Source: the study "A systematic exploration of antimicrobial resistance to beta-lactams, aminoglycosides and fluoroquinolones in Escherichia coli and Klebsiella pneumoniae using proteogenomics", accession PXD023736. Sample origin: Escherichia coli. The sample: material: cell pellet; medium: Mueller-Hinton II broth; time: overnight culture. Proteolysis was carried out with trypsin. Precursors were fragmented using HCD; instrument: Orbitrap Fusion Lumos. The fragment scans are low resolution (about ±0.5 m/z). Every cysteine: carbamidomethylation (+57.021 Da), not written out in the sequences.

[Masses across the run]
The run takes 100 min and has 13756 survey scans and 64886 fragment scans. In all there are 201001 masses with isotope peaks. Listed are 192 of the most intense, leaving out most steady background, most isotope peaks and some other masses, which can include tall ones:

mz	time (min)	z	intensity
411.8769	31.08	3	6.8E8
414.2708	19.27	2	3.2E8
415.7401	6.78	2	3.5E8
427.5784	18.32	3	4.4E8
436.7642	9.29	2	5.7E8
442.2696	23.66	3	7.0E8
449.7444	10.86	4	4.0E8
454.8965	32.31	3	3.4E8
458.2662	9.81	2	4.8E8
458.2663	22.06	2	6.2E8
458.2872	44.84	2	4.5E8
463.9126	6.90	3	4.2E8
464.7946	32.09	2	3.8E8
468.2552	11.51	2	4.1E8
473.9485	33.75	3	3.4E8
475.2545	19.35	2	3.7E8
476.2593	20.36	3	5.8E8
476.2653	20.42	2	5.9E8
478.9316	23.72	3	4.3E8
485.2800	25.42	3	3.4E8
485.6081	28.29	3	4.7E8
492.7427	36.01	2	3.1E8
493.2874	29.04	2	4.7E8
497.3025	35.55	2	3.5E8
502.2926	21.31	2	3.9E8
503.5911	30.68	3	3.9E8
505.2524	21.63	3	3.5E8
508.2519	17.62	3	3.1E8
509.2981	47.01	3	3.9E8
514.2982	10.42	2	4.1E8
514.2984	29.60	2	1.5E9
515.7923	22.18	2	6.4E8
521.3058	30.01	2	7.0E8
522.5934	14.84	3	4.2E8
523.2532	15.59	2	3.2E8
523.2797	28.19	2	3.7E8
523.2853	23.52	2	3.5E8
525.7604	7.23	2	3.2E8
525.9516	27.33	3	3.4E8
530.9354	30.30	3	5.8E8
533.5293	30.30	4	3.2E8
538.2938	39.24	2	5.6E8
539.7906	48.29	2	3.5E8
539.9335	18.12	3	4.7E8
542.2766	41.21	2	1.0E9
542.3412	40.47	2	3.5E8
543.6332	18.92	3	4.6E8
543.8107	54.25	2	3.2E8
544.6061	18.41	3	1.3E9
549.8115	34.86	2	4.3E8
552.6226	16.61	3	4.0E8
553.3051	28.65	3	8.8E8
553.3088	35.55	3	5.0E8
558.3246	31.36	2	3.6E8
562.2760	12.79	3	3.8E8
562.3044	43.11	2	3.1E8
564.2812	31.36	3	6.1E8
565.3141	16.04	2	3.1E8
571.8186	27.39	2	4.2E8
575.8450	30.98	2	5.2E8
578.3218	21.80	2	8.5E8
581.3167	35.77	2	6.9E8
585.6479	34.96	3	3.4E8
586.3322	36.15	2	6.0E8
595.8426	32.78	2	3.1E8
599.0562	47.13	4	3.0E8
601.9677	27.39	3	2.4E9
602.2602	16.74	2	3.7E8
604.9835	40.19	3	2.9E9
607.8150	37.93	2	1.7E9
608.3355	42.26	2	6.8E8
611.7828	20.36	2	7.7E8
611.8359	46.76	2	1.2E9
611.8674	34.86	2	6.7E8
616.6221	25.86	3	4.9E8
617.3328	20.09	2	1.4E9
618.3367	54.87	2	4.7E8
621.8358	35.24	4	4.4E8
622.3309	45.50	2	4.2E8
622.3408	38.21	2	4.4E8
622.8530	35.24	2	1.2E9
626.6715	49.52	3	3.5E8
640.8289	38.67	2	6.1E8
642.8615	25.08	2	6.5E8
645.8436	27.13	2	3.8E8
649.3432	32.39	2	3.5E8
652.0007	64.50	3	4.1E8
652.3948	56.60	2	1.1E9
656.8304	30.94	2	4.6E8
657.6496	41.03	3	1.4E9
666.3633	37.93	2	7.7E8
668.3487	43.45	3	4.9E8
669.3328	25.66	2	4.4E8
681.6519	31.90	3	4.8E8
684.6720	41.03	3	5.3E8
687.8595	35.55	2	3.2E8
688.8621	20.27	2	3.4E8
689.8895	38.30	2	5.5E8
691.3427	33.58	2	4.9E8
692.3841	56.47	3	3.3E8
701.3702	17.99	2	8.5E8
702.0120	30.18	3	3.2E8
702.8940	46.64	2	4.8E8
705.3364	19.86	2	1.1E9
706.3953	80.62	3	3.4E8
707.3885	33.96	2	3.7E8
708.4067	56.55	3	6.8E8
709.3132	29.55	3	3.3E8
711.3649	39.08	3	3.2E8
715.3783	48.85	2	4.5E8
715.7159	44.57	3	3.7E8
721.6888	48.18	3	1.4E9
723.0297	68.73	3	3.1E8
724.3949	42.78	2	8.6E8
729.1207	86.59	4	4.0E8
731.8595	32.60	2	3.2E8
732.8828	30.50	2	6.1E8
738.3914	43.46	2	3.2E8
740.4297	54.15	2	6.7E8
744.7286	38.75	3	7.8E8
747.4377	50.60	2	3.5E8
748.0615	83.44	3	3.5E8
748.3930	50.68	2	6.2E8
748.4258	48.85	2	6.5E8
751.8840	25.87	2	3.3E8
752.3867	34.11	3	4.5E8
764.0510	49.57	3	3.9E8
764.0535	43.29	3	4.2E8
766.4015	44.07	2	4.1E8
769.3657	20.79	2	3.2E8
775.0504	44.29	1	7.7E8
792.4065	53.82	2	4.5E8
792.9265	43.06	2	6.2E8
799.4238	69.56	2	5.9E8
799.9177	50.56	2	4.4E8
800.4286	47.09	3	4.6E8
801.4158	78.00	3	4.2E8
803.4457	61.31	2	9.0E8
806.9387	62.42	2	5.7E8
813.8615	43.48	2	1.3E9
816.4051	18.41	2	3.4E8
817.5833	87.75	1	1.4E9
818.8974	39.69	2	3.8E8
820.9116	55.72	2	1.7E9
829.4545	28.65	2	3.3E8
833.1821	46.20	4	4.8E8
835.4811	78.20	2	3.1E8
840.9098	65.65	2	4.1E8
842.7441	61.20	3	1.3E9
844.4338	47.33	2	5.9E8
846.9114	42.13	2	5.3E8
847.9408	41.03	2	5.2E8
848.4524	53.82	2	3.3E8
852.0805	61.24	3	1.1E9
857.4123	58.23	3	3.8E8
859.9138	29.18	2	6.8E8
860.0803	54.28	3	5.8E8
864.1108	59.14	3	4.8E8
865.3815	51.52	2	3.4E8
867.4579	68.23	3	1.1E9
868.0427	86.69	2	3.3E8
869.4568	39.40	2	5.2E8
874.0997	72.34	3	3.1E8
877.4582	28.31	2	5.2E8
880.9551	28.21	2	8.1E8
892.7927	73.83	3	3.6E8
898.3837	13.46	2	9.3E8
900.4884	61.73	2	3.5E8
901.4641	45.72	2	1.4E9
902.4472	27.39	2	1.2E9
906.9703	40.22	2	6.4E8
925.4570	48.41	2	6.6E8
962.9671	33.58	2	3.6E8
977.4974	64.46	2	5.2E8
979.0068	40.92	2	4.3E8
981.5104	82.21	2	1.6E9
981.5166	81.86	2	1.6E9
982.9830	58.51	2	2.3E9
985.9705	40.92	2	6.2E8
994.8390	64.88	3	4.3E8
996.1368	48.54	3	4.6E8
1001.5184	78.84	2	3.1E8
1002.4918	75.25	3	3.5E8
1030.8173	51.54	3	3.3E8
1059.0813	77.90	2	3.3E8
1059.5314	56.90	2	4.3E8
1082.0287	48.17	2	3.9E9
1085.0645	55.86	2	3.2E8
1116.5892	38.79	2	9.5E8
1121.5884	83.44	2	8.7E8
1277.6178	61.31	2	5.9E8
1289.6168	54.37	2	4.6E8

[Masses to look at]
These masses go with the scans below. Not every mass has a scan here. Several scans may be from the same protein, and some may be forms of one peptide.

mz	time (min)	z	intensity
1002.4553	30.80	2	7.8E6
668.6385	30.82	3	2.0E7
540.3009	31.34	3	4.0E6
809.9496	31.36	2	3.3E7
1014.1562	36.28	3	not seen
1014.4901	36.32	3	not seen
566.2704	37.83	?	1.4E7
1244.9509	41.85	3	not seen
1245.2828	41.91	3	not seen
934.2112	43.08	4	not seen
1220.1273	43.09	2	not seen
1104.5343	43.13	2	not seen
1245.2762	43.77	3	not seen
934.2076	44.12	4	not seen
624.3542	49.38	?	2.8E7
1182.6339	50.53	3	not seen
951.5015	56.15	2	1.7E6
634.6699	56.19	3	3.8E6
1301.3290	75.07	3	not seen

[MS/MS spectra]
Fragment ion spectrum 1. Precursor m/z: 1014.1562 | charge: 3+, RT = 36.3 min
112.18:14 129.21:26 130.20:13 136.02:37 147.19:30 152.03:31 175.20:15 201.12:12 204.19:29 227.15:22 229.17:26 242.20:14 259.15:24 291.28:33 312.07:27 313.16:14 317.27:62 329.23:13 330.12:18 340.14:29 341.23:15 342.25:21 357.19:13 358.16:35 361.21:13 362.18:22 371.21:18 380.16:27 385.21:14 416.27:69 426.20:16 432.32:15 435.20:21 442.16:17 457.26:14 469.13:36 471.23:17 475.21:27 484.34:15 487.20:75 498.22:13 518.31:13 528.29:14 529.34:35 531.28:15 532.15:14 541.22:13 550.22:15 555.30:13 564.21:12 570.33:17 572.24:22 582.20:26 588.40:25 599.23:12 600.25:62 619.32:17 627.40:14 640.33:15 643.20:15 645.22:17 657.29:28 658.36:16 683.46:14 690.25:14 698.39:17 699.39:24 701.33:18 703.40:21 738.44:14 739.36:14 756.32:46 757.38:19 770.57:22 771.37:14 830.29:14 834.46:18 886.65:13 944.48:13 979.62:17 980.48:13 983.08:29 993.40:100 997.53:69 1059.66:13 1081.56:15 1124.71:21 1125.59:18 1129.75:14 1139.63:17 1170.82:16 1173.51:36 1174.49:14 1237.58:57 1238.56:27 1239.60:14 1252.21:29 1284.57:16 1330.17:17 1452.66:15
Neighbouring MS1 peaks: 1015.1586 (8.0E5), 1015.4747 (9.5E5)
Top candidate: YRDERYPTQSPM[+15.9949]PLTVACASPELASGK [90%]
From: Ribonuclease E (rne, P21513)
Peak assignments:
  129.21 y1-H2O
  136.02 Imm-Y
  147.19 y1
  204.19 y2
  291.28 y3
  362.18 y4
  435.20 b3
  475.21 y5
  564.21 b4
  683.46 y7-H2O
  701.33 y7
  703.40 b5-NH3
  1081.56 b8
  1170.82 b20^2+

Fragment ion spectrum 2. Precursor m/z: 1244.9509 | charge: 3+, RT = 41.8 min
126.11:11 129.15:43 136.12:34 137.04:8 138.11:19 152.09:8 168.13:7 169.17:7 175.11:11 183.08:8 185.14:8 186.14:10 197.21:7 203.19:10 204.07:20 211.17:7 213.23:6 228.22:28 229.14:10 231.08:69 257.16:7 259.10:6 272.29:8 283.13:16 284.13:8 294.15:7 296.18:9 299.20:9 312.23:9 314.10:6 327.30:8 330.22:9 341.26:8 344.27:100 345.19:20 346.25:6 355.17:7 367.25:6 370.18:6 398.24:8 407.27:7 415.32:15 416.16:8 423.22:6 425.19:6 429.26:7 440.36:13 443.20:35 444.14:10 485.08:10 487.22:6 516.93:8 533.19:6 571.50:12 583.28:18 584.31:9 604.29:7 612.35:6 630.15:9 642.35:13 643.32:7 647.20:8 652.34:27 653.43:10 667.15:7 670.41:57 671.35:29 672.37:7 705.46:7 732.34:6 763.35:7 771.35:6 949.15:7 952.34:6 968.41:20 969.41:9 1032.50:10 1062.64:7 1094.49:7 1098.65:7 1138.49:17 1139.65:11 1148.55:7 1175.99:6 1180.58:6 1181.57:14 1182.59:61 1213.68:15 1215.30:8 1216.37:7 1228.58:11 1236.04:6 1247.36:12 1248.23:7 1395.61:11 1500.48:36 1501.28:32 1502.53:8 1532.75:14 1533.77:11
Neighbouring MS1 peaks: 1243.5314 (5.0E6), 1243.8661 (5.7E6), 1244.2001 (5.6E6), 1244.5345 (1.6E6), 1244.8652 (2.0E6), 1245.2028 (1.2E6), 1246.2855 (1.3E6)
Top candidate: TELVKVPLPVVAQTAPEQQEENNADNRDNGGM[+15.9949]PR [90%]
From: Ribonuclease E (rne, P21513)
Peak assignments:
  175.11 y1
  203.19 a2
  231.08 b2
  272.29 y2
  344.27 b3
  415.32 a4
  425.19 b4-H2O
  443.20 b4
  444.14 b4 isotope
  516.93 y9^2+
  533.19 y5
  571.50 b5
  642.35 a6
  647.20 y6
  652.34 b6-H2O
  653.43 b6-H2O isotope
  670.41 b6
  671.35 b6 isotope
  1032.50 y9

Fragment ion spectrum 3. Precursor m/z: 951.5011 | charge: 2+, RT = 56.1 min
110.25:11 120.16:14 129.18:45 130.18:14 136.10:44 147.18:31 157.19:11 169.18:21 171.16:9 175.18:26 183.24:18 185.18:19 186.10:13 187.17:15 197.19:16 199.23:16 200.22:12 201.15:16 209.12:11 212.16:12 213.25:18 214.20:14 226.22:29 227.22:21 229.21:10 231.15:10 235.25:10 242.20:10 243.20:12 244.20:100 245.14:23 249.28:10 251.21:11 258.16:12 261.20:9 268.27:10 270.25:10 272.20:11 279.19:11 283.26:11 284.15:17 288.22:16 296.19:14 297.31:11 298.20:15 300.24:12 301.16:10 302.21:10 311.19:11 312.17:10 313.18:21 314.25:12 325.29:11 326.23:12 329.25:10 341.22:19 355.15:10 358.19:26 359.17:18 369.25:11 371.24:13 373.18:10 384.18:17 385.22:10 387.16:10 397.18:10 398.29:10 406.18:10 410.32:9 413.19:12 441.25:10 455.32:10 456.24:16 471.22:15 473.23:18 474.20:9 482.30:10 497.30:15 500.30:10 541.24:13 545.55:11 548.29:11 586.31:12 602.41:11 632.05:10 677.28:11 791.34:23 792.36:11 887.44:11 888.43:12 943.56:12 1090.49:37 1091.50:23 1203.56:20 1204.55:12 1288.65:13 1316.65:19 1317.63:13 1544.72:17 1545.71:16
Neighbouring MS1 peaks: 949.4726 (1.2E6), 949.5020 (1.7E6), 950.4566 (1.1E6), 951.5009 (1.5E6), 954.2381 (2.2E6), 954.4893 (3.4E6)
Top candidate: DYLRQDIGEILIDNPK [99%]
From: Ribonuclease E (rne, P21513)
Peak assignments:
  129.18 y1-H2O
  136.10 Imm-Y
  147.18 y1
  244.20 y2
  279.19 b2
  358.19 y3
  471.22 y8^2+
  473.23 y4
  548.29 b4
  586.31 y5
  791.34 b6
  792.36 b6 isotope
  887.44 b7-NH3
  1090.49 b9
  1091.50 b9 isotope
  1203.56 b10
  1204.55 b10 isotope
  1316.65 b11
  1317.63 b11 isotope
  1544.72 b13
  1545.71 b13 isotope

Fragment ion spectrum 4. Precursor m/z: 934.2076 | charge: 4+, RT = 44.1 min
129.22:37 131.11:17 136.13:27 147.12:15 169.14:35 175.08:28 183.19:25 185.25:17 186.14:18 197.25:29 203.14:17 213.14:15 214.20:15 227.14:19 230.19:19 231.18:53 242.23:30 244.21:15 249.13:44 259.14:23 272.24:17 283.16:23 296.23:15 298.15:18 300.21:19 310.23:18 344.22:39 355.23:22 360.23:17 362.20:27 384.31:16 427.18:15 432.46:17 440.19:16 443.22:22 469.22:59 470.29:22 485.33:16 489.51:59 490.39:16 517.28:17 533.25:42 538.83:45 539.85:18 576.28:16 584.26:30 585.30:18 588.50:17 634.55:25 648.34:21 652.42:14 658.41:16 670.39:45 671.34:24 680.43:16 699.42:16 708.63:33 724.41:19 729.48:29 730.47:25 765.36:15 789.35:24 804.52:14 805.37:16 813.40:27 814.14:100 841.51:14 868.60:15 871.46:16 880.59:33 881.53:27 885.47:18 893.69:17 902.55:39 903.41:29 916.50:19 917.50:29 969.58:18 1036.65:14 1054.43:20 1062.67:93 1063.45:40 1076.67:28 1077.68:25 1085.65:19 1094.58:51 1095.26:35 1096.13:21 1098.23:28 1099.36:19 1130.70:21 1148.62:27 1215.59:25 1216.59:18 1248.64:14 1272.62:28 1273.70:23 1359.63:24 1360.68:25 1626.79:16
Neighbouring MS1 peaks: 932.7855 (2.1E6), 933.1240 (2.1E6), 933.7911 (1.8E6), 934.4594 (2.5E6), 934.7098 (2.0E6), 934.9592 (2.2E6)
Against scan 2, the neutral mass is about 0.97 Da heavier. The peaks in common include that scan's b2, b3, b4, b6, y1, y2, y5 and y9^2+.
Top candidate: TELVKVPLPVVAQTAPEQQEENNADNRDN[+0.9840]GGM[+15.9949]PR [75%] / TELVKVPLPVVAQTAPEQQEENNADNR[+0.9840]DNGGM[+15.9949]PR [20%]
From: Ribonuclease E (rne, P21513)
Peak assignments, taking the likeliest candidate:
  175.08 y1
  203.14 a2
  213.14 b2-H2O
  231.18 b2
  272.24 y2
  344.22 b3
  384.31 b7^2+
  443.22 b4
  489.51 b9^2+
  517.28 y9^2+
  533.25 y5
  538.83 b10^2+
  588.50 b11^2+
  648.34 y6
  652.42 b6-H2O
  670.39 b6
  671.34 b6 isotope
  880.59 b8
  917.50 y16^2+
  1076.67 b10
  1094.58 y19^2+
  1148.62 y10

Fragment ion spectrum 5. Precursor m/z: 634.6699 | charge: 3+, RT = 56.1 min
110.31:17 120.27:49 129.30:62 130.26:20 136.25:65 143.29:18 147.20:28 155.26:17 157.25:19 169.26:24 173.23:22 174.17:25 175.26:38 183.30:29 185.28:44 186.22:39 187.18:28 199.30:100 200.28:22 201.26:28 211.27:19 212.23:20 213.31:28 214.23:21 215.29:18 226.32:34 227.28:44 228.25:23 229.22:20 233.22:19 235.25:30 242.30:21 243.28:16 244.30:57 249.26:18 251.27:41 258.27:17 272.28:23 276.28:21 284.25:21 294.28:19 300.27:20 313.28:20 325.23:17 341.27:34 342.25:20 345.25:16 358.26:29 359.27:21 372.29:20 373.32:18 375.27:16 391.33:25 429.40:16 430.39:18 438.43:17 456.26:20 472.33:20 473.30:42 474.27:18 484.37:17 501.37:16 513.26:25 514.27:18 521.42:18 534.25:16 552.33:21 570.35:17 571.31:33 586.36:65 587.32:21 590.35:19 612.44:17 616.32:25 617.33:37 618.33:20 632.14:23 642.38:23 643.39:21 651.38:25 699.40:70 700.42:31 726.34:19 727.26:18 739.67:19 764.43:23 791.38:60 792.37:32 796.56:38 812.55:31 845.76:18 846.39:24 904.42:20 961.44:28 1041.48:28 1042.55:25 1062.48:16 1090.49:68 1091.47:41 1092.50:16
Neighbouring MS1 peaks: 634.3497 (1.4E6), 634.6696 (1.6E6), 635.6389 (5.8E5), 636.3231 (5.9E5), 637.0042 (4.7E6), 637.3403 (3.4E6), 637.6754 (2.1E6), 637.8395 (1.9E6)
Same neutral mass as scan 3, in a different charge state and at about the same time. Recurring here: that scan's b6, b9, y1, y2, y3, y4 and y5.
Top candidate: DYLRQDIGEILIDNPK [99%]
From: Ribonuclease E (rne, P21513)
Peak assignments:
  136.25 Imm-Y
  147.20 y1
  244.30 y2
  251.27 a2
  358.26 y3
  456.26 y4-NH3
  473.30 y4
  586.36 y5
  587.32 y5 isotope
  699.40 y6
  700.42 y6 isotope
  791.38 b6
  792.37 b6 isotope
  812.55 y7
  904.42 b7
  961.44 b8
  1090.49 b9
  1091.47 b9 isotope

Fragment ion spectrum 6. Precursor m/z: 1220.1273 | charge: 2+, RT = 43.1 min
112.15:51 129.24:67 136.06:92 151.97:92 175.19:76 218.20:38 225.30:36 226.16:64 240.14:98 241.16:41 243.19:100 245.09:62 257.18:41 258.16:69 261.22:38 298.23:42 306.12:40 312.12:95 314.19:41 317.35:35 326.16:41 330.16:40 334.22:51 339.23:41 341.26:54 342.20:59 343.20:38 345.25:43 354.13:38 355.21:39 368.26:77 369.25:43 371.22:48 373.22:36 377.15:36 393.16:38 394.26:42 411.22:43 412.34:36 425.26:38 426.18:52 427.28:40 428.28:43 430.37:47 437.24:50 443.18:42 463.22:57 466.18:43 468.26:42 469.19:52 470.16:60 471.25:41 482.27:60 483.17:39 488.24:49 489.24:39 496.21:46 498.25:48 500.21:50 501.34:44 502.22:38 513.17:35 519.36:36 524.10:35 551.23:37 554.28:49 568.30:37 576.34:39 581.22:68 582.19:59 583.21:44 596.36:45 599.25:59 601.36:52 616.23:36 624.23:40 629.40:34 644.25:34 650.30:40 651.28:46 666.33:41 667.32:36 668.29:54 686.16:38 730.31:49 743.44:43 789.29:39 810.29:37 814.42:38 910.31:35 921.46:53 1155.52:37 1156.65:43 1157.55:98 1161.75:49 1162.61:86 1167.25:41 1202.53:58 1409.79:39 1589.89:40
Top candidate: EQQNVSVPM[+15.9949]PQLEQANQALVAK as its M+1 isotope [99%]
From: Penicillin-binding protein 1A (mrcA, P02918)
Peak assignments:
  218.20 y2
  240.14 b2-H2O
  258.16 b2
  317.35 y3
  430.37 y4
  500.21 b4
  581.22 b5-H2O
  599.25 b5
  629.40 y6
  668.29 b6-H2O
  686.16 b6
  743.44 y7
  814.42 y8
  1409.79 y13

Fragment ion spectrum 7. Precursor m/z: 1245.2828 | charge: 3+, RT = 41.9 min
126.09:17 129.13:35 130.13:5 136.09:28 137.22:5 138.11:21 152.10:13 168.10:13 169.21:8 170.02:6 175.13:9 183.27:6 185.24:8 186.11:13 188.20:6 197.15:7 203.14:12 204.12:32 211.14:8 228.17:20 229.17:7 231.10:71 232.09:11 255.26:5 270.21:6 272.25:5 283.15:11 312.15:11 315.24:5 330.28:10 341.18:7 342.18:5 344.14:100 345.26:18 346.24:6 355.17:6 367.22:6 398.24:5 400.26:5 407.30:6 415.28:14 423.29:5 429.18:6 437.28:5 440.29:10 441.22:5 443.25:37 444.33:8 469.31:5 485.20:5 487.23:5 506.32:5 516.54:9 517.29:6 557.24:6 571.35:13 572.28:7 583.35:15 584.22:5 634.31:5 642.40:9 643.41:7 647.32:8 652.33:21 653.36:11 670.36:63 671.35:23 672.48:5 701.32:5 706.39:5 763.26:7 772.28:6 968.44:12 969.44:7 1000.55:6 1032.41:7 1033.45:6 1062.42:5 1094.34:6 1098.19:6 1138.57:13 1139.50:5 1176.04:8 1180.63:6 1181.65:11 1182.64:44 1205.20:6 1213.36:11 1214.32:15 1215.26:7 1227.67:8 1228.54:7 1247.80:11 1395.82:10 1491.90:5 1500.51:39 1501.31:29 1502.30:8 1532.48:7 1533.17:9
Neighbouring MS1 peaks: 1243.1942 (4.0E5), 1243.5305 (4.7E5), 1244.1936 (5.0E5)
Top candidate: TELVKVPLPVVAQTAPEQQEENNADNRDN[+0.9840]GGM[+15.9949]PR [35%] / TELVKVPLPVVAQTAPEQQEENNADNRDNGGM[+15.9949]PR as its M+1 isotope [25%] / TELVKVPLPVVAQTAPEQQEENNADN[+0.9840]RDNGGM[+15.9949]PR [15%] / TELVKVPLPVVAQTAPEQQEENN[+0.9840]ADNRDNGGM[+15.9949]PR [5%]
From: Ribonuclease E (rne, P21513), if the peptide is right
Peak assignments, taking the likeliest candidate:
  175.13 y1
  203.14 a2
  231.10 b2
  272.25 y2
  344.14 b3
  415.28 a4
  443.25 b4
  444.33 b4 isotope
  517.29 y9^2+
  571.35 b5
  572.28 b5 isotope
  642.40 a6
  652.33 b6-H2O
  670.36 b6
  671.35 b6 isotope
  763.26 y7
  1180.63 y21^2+
  1533.17 y28^2+

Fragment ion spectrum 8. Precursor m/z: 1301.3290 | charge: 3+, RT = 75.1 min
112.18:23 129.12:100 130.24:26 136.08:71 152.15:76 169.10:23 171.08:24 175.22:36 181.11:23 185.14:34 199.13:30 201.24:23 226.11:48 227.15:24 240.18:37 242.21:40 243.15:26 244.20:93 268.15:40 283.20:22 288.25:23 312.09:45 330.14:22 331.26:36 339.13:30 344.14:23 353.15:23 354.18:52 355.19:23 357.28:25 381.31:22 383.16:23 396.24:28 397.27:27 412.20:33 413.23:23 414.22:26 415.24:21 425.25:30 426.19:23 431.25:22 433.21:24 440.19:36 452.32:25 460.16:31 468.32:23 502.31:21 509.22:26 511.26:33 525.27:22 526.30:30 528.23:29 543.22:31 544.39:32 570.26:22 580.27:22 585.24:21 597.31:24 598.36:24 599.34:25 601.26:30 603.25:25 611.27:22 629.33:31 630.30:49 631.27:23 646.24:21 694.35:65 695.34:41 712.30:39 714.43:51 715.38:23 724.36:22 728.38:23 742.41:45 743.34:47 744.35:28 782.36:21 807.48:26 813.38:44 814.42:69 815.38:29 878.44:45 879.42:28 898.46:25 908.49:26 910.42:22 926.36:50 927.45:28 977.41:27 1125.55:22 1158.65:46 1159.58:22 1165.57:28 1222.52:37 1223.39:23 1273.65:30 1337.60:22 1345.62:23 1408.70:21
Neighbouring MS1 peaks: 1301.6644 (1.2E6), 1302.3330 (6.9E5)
Top candidate: ALPTYGPLLPAAVTSANPQQATAM[+15.9949]LADGSTVALSM[+15.9949]EGVR [90%]
From: Penicillin-binding protein 1A (mrcA, P02918)
Peak assignments:
  136.08 Imm-Y
  175.22 y1
  185.14 b2
  331.26 y3
  383.16 b4
  460.16 y4
  528.23 b5-H2O
  585.24 b6-H2O
  603.25 b6
  694.35 y6
  807.48 y7
  813.38 b8
  878.44 y8
  879.42 y8 isotope
  898.46 a9
  908.49 b9-H2O
  926.36 b9
  927.45 b9 isotope
  977.41 y9
  1165.57 y11 or b12
  1222.52 y12
  1223.39 y12 isotope
  1337.60 y13
  1408.70 y14

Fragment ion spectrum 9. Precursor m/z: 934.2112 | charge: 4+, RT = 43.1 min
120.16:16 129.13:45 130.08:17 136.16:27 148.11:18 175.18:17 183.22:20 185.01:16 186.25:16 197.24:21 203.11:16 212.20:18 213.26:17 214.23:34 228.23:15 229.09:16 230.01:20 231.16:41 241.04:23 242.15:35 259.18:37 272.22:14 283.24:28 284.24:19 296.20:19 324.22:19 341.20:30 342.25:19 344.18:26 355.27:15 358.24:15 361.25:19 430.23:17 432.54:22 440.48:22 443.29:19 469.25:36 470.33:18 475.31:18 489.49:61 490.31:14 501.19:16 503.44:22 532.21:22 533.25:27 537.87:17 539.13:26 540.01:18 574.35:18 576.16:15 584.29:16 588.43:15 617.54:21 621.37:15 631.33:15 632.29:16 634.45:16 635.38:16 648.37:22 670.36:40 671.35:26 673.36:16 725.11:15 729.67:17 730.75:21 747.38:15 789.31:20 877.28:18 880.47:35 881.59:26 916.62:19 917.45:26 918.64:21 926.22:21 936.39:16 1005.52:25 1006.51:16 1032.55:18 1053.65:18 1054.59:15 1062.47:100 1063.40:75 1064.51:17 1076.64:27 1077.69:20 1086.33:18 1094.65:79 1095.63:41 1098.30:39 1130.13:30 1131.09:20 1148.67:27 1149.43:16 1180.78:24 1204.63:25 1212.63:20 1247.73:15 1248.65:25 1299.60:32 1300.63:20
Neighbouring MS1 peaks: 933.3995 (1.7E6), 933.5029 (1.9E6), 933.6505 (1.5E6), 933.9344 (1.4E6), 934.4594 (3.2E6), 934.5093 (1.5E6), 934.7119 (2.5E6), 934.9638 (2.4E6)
Relative to scan 2, this peptide measures about 0.98 Da heavier. Recurring here: that scan's b2, b3, b4, b6, y1, y2 and y5.
Top candidate: TELVKVPLPVVAQTAPEQQEENNADNRDN[+0.9840]GGM[+15.9949]PR [70%] / TELVKVPLPVVAQTAPEQQEENN[+0.9840]ADNRDNGGM[+15.9949]PR [5%] / TELVKVPLPVVAQTAPEQQEEN[+0.9840]NADNRDNGGM[+15.9949]PR [5%] / TELVKVPLPVVAQTAPEQQEENNADNR[+0.9840]DNGGM[+15.9949]PR [5%]
From: Ribonuclease E (rne, P21513)
Peak assignments, taking the likeliest candidate:
  175.18 y1
  203.11 a2
  231.16 b2
  272.22 y2
  344.18 b3
  443.29 b4
  489.49 b9^2+
  533.25 y5
  539.13 b10^2+
  588.43 b11^2+
  648.37 y6
  670.36 b6
  880.47 b8
  1076.64 b10
  1077.69 b10 isotope
  1094.65 y19^2+
  1098.30 y30^3+
  1130.13 y20^2+
  1148.67 y10
  1180.78 y21^2+

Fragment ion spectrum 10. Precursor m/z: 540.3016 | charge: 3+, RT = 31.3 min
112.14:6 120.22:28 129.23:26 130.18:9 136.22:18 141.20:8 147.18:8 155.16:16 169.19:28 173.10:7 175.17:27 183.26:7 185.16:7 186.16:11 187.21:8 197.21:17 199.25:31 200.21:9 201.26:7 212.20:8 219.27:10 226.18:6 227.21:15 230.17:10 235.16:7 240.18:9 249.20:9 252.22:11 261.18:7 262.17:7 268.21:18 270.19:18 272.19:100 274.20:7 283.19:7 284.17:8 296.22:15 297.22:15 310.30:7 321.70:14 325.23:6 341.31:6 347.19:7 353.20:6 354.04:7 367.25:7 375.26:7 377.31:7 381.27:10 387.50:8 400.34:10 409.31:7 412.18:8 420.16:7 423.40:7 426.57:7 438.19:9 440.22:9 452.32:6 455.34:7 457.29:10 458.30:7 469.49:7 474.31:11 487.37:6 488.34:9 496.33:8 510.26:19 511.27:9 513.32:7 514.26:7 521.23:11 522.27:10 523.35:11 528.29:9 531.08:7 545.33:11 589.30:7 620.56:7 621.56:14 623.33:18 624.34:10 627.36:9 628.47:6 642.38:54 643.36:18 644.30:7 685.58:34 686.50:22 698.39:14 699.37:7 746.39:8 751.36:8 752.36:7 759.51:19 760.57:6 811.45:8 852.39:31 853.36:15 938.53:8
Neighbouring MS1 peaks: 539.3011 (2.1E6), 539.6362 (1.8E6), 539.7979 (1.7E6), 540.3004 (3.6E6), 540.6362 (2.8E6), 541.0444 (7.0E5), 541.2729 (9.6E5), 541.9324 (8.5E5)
Top candidate: AAPATPATPAQPGLLSR [90%]
From: a variant or close relative of Ribonuclease E (rne, P21513)
Peak assignments:
  175.17 y1
  212.20 a3
  240.18 b3
  375.26 y3
  412.18 b5
  488.34 y4
  528.29 y5-NH3
  545.33 y5
  642.38 y6
  643.36 y6 isotope
  938.53 y9

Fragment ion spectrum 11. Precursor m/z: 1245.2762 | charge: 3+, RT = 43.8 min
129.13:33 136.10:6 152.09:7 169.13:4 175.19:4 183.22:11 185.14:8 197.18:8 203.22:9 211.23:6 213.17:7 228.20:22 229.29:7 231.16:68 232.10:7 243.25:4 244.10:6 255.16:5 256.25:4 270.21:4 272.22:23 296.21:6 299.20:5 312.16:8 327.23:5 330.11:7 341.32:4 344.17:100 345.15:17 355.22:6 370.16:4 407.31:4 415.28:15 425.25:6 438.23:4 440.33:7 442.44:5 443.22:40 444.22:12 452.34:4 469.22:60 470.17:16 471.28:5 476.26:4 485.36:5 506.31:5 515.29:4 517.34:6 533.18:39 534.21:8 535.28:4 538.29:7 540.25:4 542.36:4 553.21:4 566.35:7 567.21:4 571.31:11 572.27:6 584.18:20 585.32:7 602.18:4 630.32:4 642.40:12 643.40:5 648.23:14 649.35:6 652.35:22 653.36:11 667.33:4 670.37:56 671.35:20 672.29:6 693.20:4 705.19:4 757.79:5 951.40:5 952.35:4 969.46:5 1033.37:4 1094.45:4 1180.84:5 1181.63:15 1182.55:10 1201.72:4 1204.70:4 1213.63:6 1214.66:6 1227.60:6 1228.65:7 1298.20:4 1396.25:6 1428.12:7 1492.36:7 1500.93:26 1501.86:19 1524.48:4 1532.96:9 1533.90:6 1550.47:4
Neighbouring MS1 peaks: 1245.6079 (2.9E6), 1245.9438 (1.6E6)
Relative to scan 2, the neutral mass is about 0.98 Da heavier. Recurring here: scan 2's b2, b3, b4, b5, b6, y1, y2 and y5.
Top candidate: TELVKVPLPVVAQTAPEQQEENNADNRDN[+0.9840]GGM[+15.9949]PR [90%]
From: Ribonuclease E (rne, P21513)
Peak assignments:
  175.19 y1
  203.22 a2
  231.16 b2
  255.16 y2-NH3
  272.22 y2
  344.17 b3
  415.28 a4
  425.25 b4-H2O
  443.22 b4
  444.22 b4 isotope
  476.26 y4
  533.18 y5
  534.21 y5 isotope
  571.31 b5
  642.40 a6
  648.23 y6
  649.35 y6 isotope
  652.35 b6-H2O
  670.37 b6
  671.35 b6 isotope
  1033.37 y9
  1094.45 y19^2+
  1532.96 y28^2+

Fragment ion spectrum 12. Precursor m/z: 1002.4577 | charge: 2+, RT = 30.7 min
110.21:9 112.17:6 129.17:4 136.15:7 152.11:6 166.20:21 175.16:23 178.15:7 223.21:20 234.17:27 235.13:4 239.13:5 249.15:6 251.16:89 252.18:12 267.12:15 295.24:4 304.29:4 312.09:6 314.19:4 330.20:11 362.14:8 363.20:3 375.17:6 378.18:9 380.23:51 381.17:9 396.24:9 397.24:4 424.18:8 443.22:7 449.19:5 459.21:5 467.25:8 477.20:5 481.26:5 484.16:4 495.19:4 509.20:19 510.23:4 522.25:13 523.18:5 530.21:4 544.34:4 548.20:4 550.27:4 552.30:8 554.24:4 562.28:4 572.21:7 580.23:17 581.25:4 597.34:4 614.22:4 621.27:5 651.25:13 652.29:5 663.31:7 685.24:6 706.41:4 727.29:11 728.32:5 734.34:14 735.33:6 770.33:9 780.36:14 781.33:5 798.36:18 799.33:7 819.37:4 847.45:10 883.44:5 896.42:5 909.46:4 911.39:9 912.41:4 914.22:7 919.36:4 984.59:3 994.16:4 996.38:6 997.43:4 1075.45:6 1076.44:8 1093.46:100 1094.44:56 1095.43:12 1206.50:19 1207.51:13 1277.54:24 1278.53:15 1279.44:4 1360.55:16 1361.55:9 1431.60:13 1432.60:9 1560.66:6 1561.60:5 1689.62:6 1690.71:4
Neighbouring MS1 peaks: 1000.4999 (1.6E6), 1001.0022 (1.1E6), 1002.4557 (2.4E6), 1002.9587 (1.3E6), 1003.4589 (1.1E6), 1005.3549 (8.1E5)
Top candidate: LHEEAM[+15.9949]ALPSEEEFAER [99%]
From: Ribonuclease E (rne, P21513)
Peak assignments:
  110.21 Imm-H
  175.16 y1
  223.21 a2
  251.16 b2
  304.29 y2
  362.14 b3-H2O
  375.17 y3
  380.23 b3
  381.17 b3 isotope
  481.26 a4
  509.20 b4
  510.23 b4 isotope
  522.25 y4
  523.18 y4 isotope
  552.30 a5
  562.28 b5-H2O
  580.23 b5
  581.25 b5 isotope
  651.25 y5
  652.29 y5 isotope
  727.29 b6
  728.32 b6 isotope
  770.33 a7
  780.36 y6 or b7-H2O
  798.36 b7
  799.33 b7 isotope
  883.44 a8
  909.46 y7
  911.39 b8
  912.41 b8 isotope
  996.38 y8
  997.43 y8 isotope
  1075.45 y9-H2O
  1076.44 y9-NH3
  1093.46 y9
  1094.44 y9 isotope
  1206.50 y10
  1207.51 y10 isotope
  1277.54 y11
  1278.53 y11 isotope

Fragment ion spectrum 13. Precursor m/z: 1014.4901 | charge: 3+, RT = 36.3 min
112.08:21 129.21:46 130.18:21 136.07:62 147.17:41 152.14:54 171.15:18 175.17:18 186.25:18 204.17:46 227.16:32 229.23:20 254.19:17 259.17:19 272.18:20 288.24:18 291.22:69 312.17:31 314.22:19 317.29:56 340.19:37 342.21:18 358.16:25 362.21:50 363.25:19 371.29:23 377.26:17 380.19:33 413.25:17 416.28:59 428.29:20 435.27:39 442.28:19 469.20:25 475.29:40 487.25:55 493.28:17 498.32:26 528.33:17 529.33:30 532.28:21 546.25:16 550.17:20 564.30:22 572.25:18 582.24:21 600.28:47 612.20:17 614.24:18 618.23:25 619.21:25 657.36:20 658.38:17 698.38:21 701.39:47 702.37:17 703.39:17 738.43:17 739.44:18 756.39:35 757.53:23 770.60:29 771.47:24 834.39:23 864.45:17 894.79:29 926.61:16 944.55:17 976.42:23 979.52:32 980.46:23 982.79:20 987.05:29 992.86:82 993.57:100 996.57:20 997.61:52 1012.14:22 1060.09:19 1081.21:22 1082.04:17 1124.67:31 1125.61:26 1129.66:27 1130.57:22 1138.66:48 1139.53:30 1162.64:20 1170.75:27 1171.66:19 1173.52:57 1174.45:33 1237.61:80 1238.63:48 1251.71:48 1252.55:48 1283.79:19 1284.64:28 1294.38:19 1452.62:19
Top candidate: YRDERYPTQSPM[+15.9949]PLTVACASPELASGK as its M+1 isotope [85%] / YRDERYPTQ[+0.9840]SPM[+15.9949]PLTVACASPELASGK [10%]
From: Ribonuclease E (rne, P21513)
Peak assignments, taking the likeliest candidate:
  129.21 y1-H2O
  136.07 Imm-Y
  147.17 y1
  204.17 y2
  291.22 y3
  362.21 y4
  435.27 b3
  442.28 b6^2+
  475.29 y5
  564.30 b4
  701.39 y7
  926.61 b15^2+
  1170.75 b20^2+
  1283.79 b22^2+

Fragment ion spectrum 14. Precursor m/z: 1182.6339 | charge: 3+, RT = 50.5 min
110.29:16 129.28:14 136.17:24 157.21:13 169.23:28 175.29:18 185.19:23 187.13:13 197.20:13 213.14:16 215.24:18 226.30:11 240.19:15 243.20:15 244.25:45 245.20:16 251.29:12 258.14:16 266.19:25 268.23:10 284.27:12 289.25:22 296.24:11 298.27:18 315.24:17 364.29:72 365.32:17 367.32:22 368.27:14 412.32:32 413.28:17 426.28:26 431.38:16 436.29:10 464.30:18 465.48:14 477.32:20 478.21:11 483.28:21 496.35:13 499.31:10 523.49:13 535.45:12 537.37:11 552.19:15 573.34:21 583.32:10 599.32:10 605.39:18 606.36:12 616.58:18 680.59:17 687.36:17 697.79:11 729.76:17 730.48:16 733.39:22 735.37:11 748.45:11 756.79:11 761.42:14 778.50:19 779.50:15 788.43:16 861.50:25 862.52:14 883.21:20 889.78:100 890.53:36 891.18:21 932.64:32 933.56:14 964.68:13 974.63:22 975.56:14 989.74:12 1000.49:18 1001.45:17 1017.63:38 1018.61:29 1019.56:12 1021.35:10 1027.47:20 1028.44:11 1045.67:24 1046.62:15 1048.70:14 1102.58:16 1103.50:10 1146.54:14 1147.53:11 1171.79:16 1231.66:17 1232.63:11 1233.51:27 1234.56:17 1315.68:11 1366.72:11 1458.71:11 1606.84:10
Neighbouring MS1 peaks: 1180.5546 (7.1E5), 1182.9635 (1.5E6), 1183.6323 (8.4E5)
Top candidate: KRPEQPALATFAM[+15.9949]PDVPPAPTPAEPAAPVVAPAPK [90%]
From: Ribonuclease E (rne, P21513)
Peak assignments:
  244.25 y2
  268.23 b2-NH3
  315.24 y3
  364.29 b3-H2O
  365.32 b3-H2O isotope
  412.32 y4
  483.28 y5
  496.35 b9^2+
  778.50 y8
  889.78 y19^2+
  974.63 b9-NH3
  975.56 b9-NH3 isotope
  1017.63 y11
  1018.61 y11 isotope
  1146.54 y12
  1147.53 y12 isotope

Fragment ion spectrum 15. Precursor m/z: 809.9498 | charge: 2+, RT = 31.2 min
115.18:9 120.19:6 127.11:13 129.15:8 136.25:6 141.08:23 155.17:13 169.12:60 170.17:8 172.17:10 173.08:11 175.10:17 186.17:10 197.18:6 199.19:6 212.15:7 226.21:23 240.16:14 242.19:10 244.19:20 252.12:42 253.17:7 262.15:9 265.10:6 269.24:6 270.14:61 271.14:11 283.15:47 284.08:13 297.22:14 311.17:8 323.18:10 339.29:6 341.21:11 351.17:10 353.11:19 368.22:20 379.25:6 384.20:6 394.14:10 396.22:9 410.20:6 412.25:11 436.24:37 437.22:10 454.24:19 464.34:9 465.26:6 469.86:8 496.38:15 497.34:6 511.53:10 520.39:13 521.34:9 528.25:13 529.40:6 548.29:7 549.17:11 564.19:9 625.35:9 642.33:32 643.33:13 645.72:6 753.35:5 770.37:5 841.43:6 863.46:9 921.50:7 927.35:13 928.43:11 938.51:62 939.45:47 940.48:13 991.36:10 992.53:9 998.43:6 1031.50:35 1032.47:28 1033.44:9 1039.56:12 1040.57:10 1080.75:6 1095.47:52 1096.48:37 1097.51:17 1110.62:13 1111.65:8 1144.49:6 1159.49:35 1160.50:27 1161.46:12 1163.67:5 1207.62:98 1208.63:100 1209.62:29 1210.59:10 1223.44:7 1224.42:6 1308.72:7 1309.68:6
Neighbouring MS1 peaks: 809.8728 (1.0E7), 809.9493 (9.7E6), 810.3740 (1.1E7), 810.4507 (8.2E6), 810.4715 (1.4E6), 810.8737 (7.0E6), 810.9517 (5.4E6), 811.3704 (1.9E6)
Same neutral mass as scan 10, in a different charge state and at about the same time. Shared peaks include scan 10's b3, b5, y1, y6 and y9.
Top candidate: AAPATPATPAQPGLLSR [99%]
From: a variant or close relative of Ribonuclease E (rne, P21513)
Peak assignments:
  115.18 a2
  175.10 y1
  212.15 a3
  240.16 b3
  244.19 y2-H2O
  262.15 y2
  283.15 a4
  311.17 b4
  384.20 a5
  394.14 b5-H2O
  412.25 b5
  469.86 y9^2+
  520.39 y10^2+
  528.25 y5-NH3
  529.40 y5-NH3 isotope
  625.35 y6-NH3
  642.33 y6
  643.33 y6 isotope
  753.35 y7-NH3
  770.37 y7
  841.43 y8
  921.50 y9-NH3
  938.51 y9
  939.45 y9 isotope
  1039.56 y10
  1040.57 y10 isotope
  1110.62 y11
  1111.65 y11 isotope
  1207.62 y12
  1308.72 y13
  1309.68 y13 isotope

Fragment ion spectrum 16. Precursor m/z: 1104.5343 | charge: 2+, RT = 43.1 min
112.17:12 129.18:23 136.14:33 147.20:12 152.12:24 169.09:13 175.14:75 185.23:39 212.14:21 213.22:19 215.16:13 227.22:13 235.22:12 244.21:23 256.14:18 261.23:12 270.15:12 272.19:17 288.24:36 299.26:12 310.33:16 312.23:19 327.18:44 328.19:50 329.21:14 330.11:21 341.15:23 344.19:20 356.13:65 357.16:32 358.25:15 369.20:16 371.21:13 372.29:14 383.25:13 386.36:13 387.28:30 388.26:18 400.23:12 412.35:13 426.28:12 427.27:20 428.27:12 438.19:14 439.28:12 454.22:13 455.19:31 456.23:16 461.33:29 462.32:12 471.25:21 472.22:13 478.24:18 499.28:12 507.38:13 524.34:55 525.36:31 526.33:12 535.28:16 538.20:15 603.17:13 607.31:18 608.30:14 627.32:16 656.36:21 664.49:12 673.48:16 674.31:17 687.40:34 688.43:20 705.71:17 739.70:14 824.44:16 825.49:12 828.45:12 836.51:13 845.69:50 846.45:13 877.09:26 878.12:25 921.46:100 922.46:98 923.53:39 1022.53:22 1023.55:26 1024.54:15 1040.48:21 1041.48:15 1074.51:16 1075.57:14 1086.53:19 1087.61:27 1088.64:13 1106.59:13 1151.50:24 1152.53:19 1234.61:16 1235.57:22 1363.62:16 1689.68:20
Top candidate: CVIVPNDQMETPHYHVLR [99%]
From: Ribonuclease E (rne, P21513)
Peak assignments:
  136.14 Imm-Y
  175.14 y1
  270.15 y2-H2O
  288.24 y2
  369.20 y3-H2O
  387.28 y3
  454.22 b4-H2O
  472.22 b4
  524.34 y4
  687.40 y5
  824.44 y6
  921.46 y7
  1022.53 y8
  1040.48 b9-NH3
  1041.48 b9-NH3 isotope
  1151.50 y9
  1152.53 y9 isotope

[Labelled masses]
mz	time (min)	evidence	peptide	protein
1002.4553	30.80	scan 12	LHEEAM[+15.9949]ALPSEEEFAER	rne
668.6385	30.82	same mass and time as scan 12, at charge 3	LHEEAM[+15.9949]ALPSEEEFAER	rne
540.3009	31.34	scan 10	AAPATPATPAQPGLLSR	a variant or close relative of rne
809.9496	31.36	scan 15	AAPATPATPAQPGLLSR	a variant or close relative of rne
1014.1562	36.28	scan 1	YRDERYPTQSPM[+15.9949]PLTVACASPELASGK	rne
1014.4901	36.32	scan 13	YRDERYPTQSPM[+15.9949]PLTVACASPELASGK as its M+1 isotope	rne
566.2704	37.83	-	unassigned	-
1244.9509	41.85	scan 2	TELVKVPLPVVAQTAPEQQEENNADNRDNGGM[+15.9949]PR	rne
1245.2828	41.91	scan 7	TELVKVPLPVVAQTAPEQQEENNADNRDN[+0.9840]GGM[+15.9949]PR (only a guess)	rne, if the peptide is right
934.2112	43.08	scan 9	TELVKVPLPVVAQTAPEQQEENNADNRDN[+0.9840]GGM[+15.9949]PR (site uncertain)	rne
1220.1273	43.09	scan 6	EQQNVSVPM[+15.9949]PQLEQANQALVAK as its M+1 isotope	mrcA
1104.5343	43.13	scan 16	CVIVPNDQMETPHYHVLR	rne
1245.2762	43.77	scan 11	TELVKVPLPVVAQTAPEQQEENNADNRDN[+0.9840]GGM[+15.9949]PR	rne
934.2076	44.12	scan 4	TELVKVPLPVVAQTAPEQQEENNADNRDN[+0.9840]GGM[+15.9949]PR (site uncertain)	rne
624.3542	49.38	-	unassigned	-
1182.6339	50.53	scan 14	KRPEQPALATFAM[+15.9949]PDVPPAPTPAEPAAPVVAPAPK	rne
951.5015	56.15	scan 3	DYLRQDIGEILIDNPK	rne
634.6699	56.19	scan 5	DYLRQDIGEILIDNPK	rne
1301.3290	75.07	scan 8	ALPTYGPLLPAAVTSANPQQATAM[+15.9949]LADGSTVALSM[+15.9949]EGVR	mrcA

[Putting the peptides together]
- Scans 1, 2, 3, 4, 5, 9, 10, 11, 12, 13, 14, 15 and 16: 7 peptides of Ribonuclease E (rne, P21513) or of its close relatives. Scan 7 may belong here too.
- Scans 6 and 8: 2 peptides of Penicillin-binding protein 1A (mrcA, P02918). These scans cover residues 342-380 and 643-664 of its 850 residues.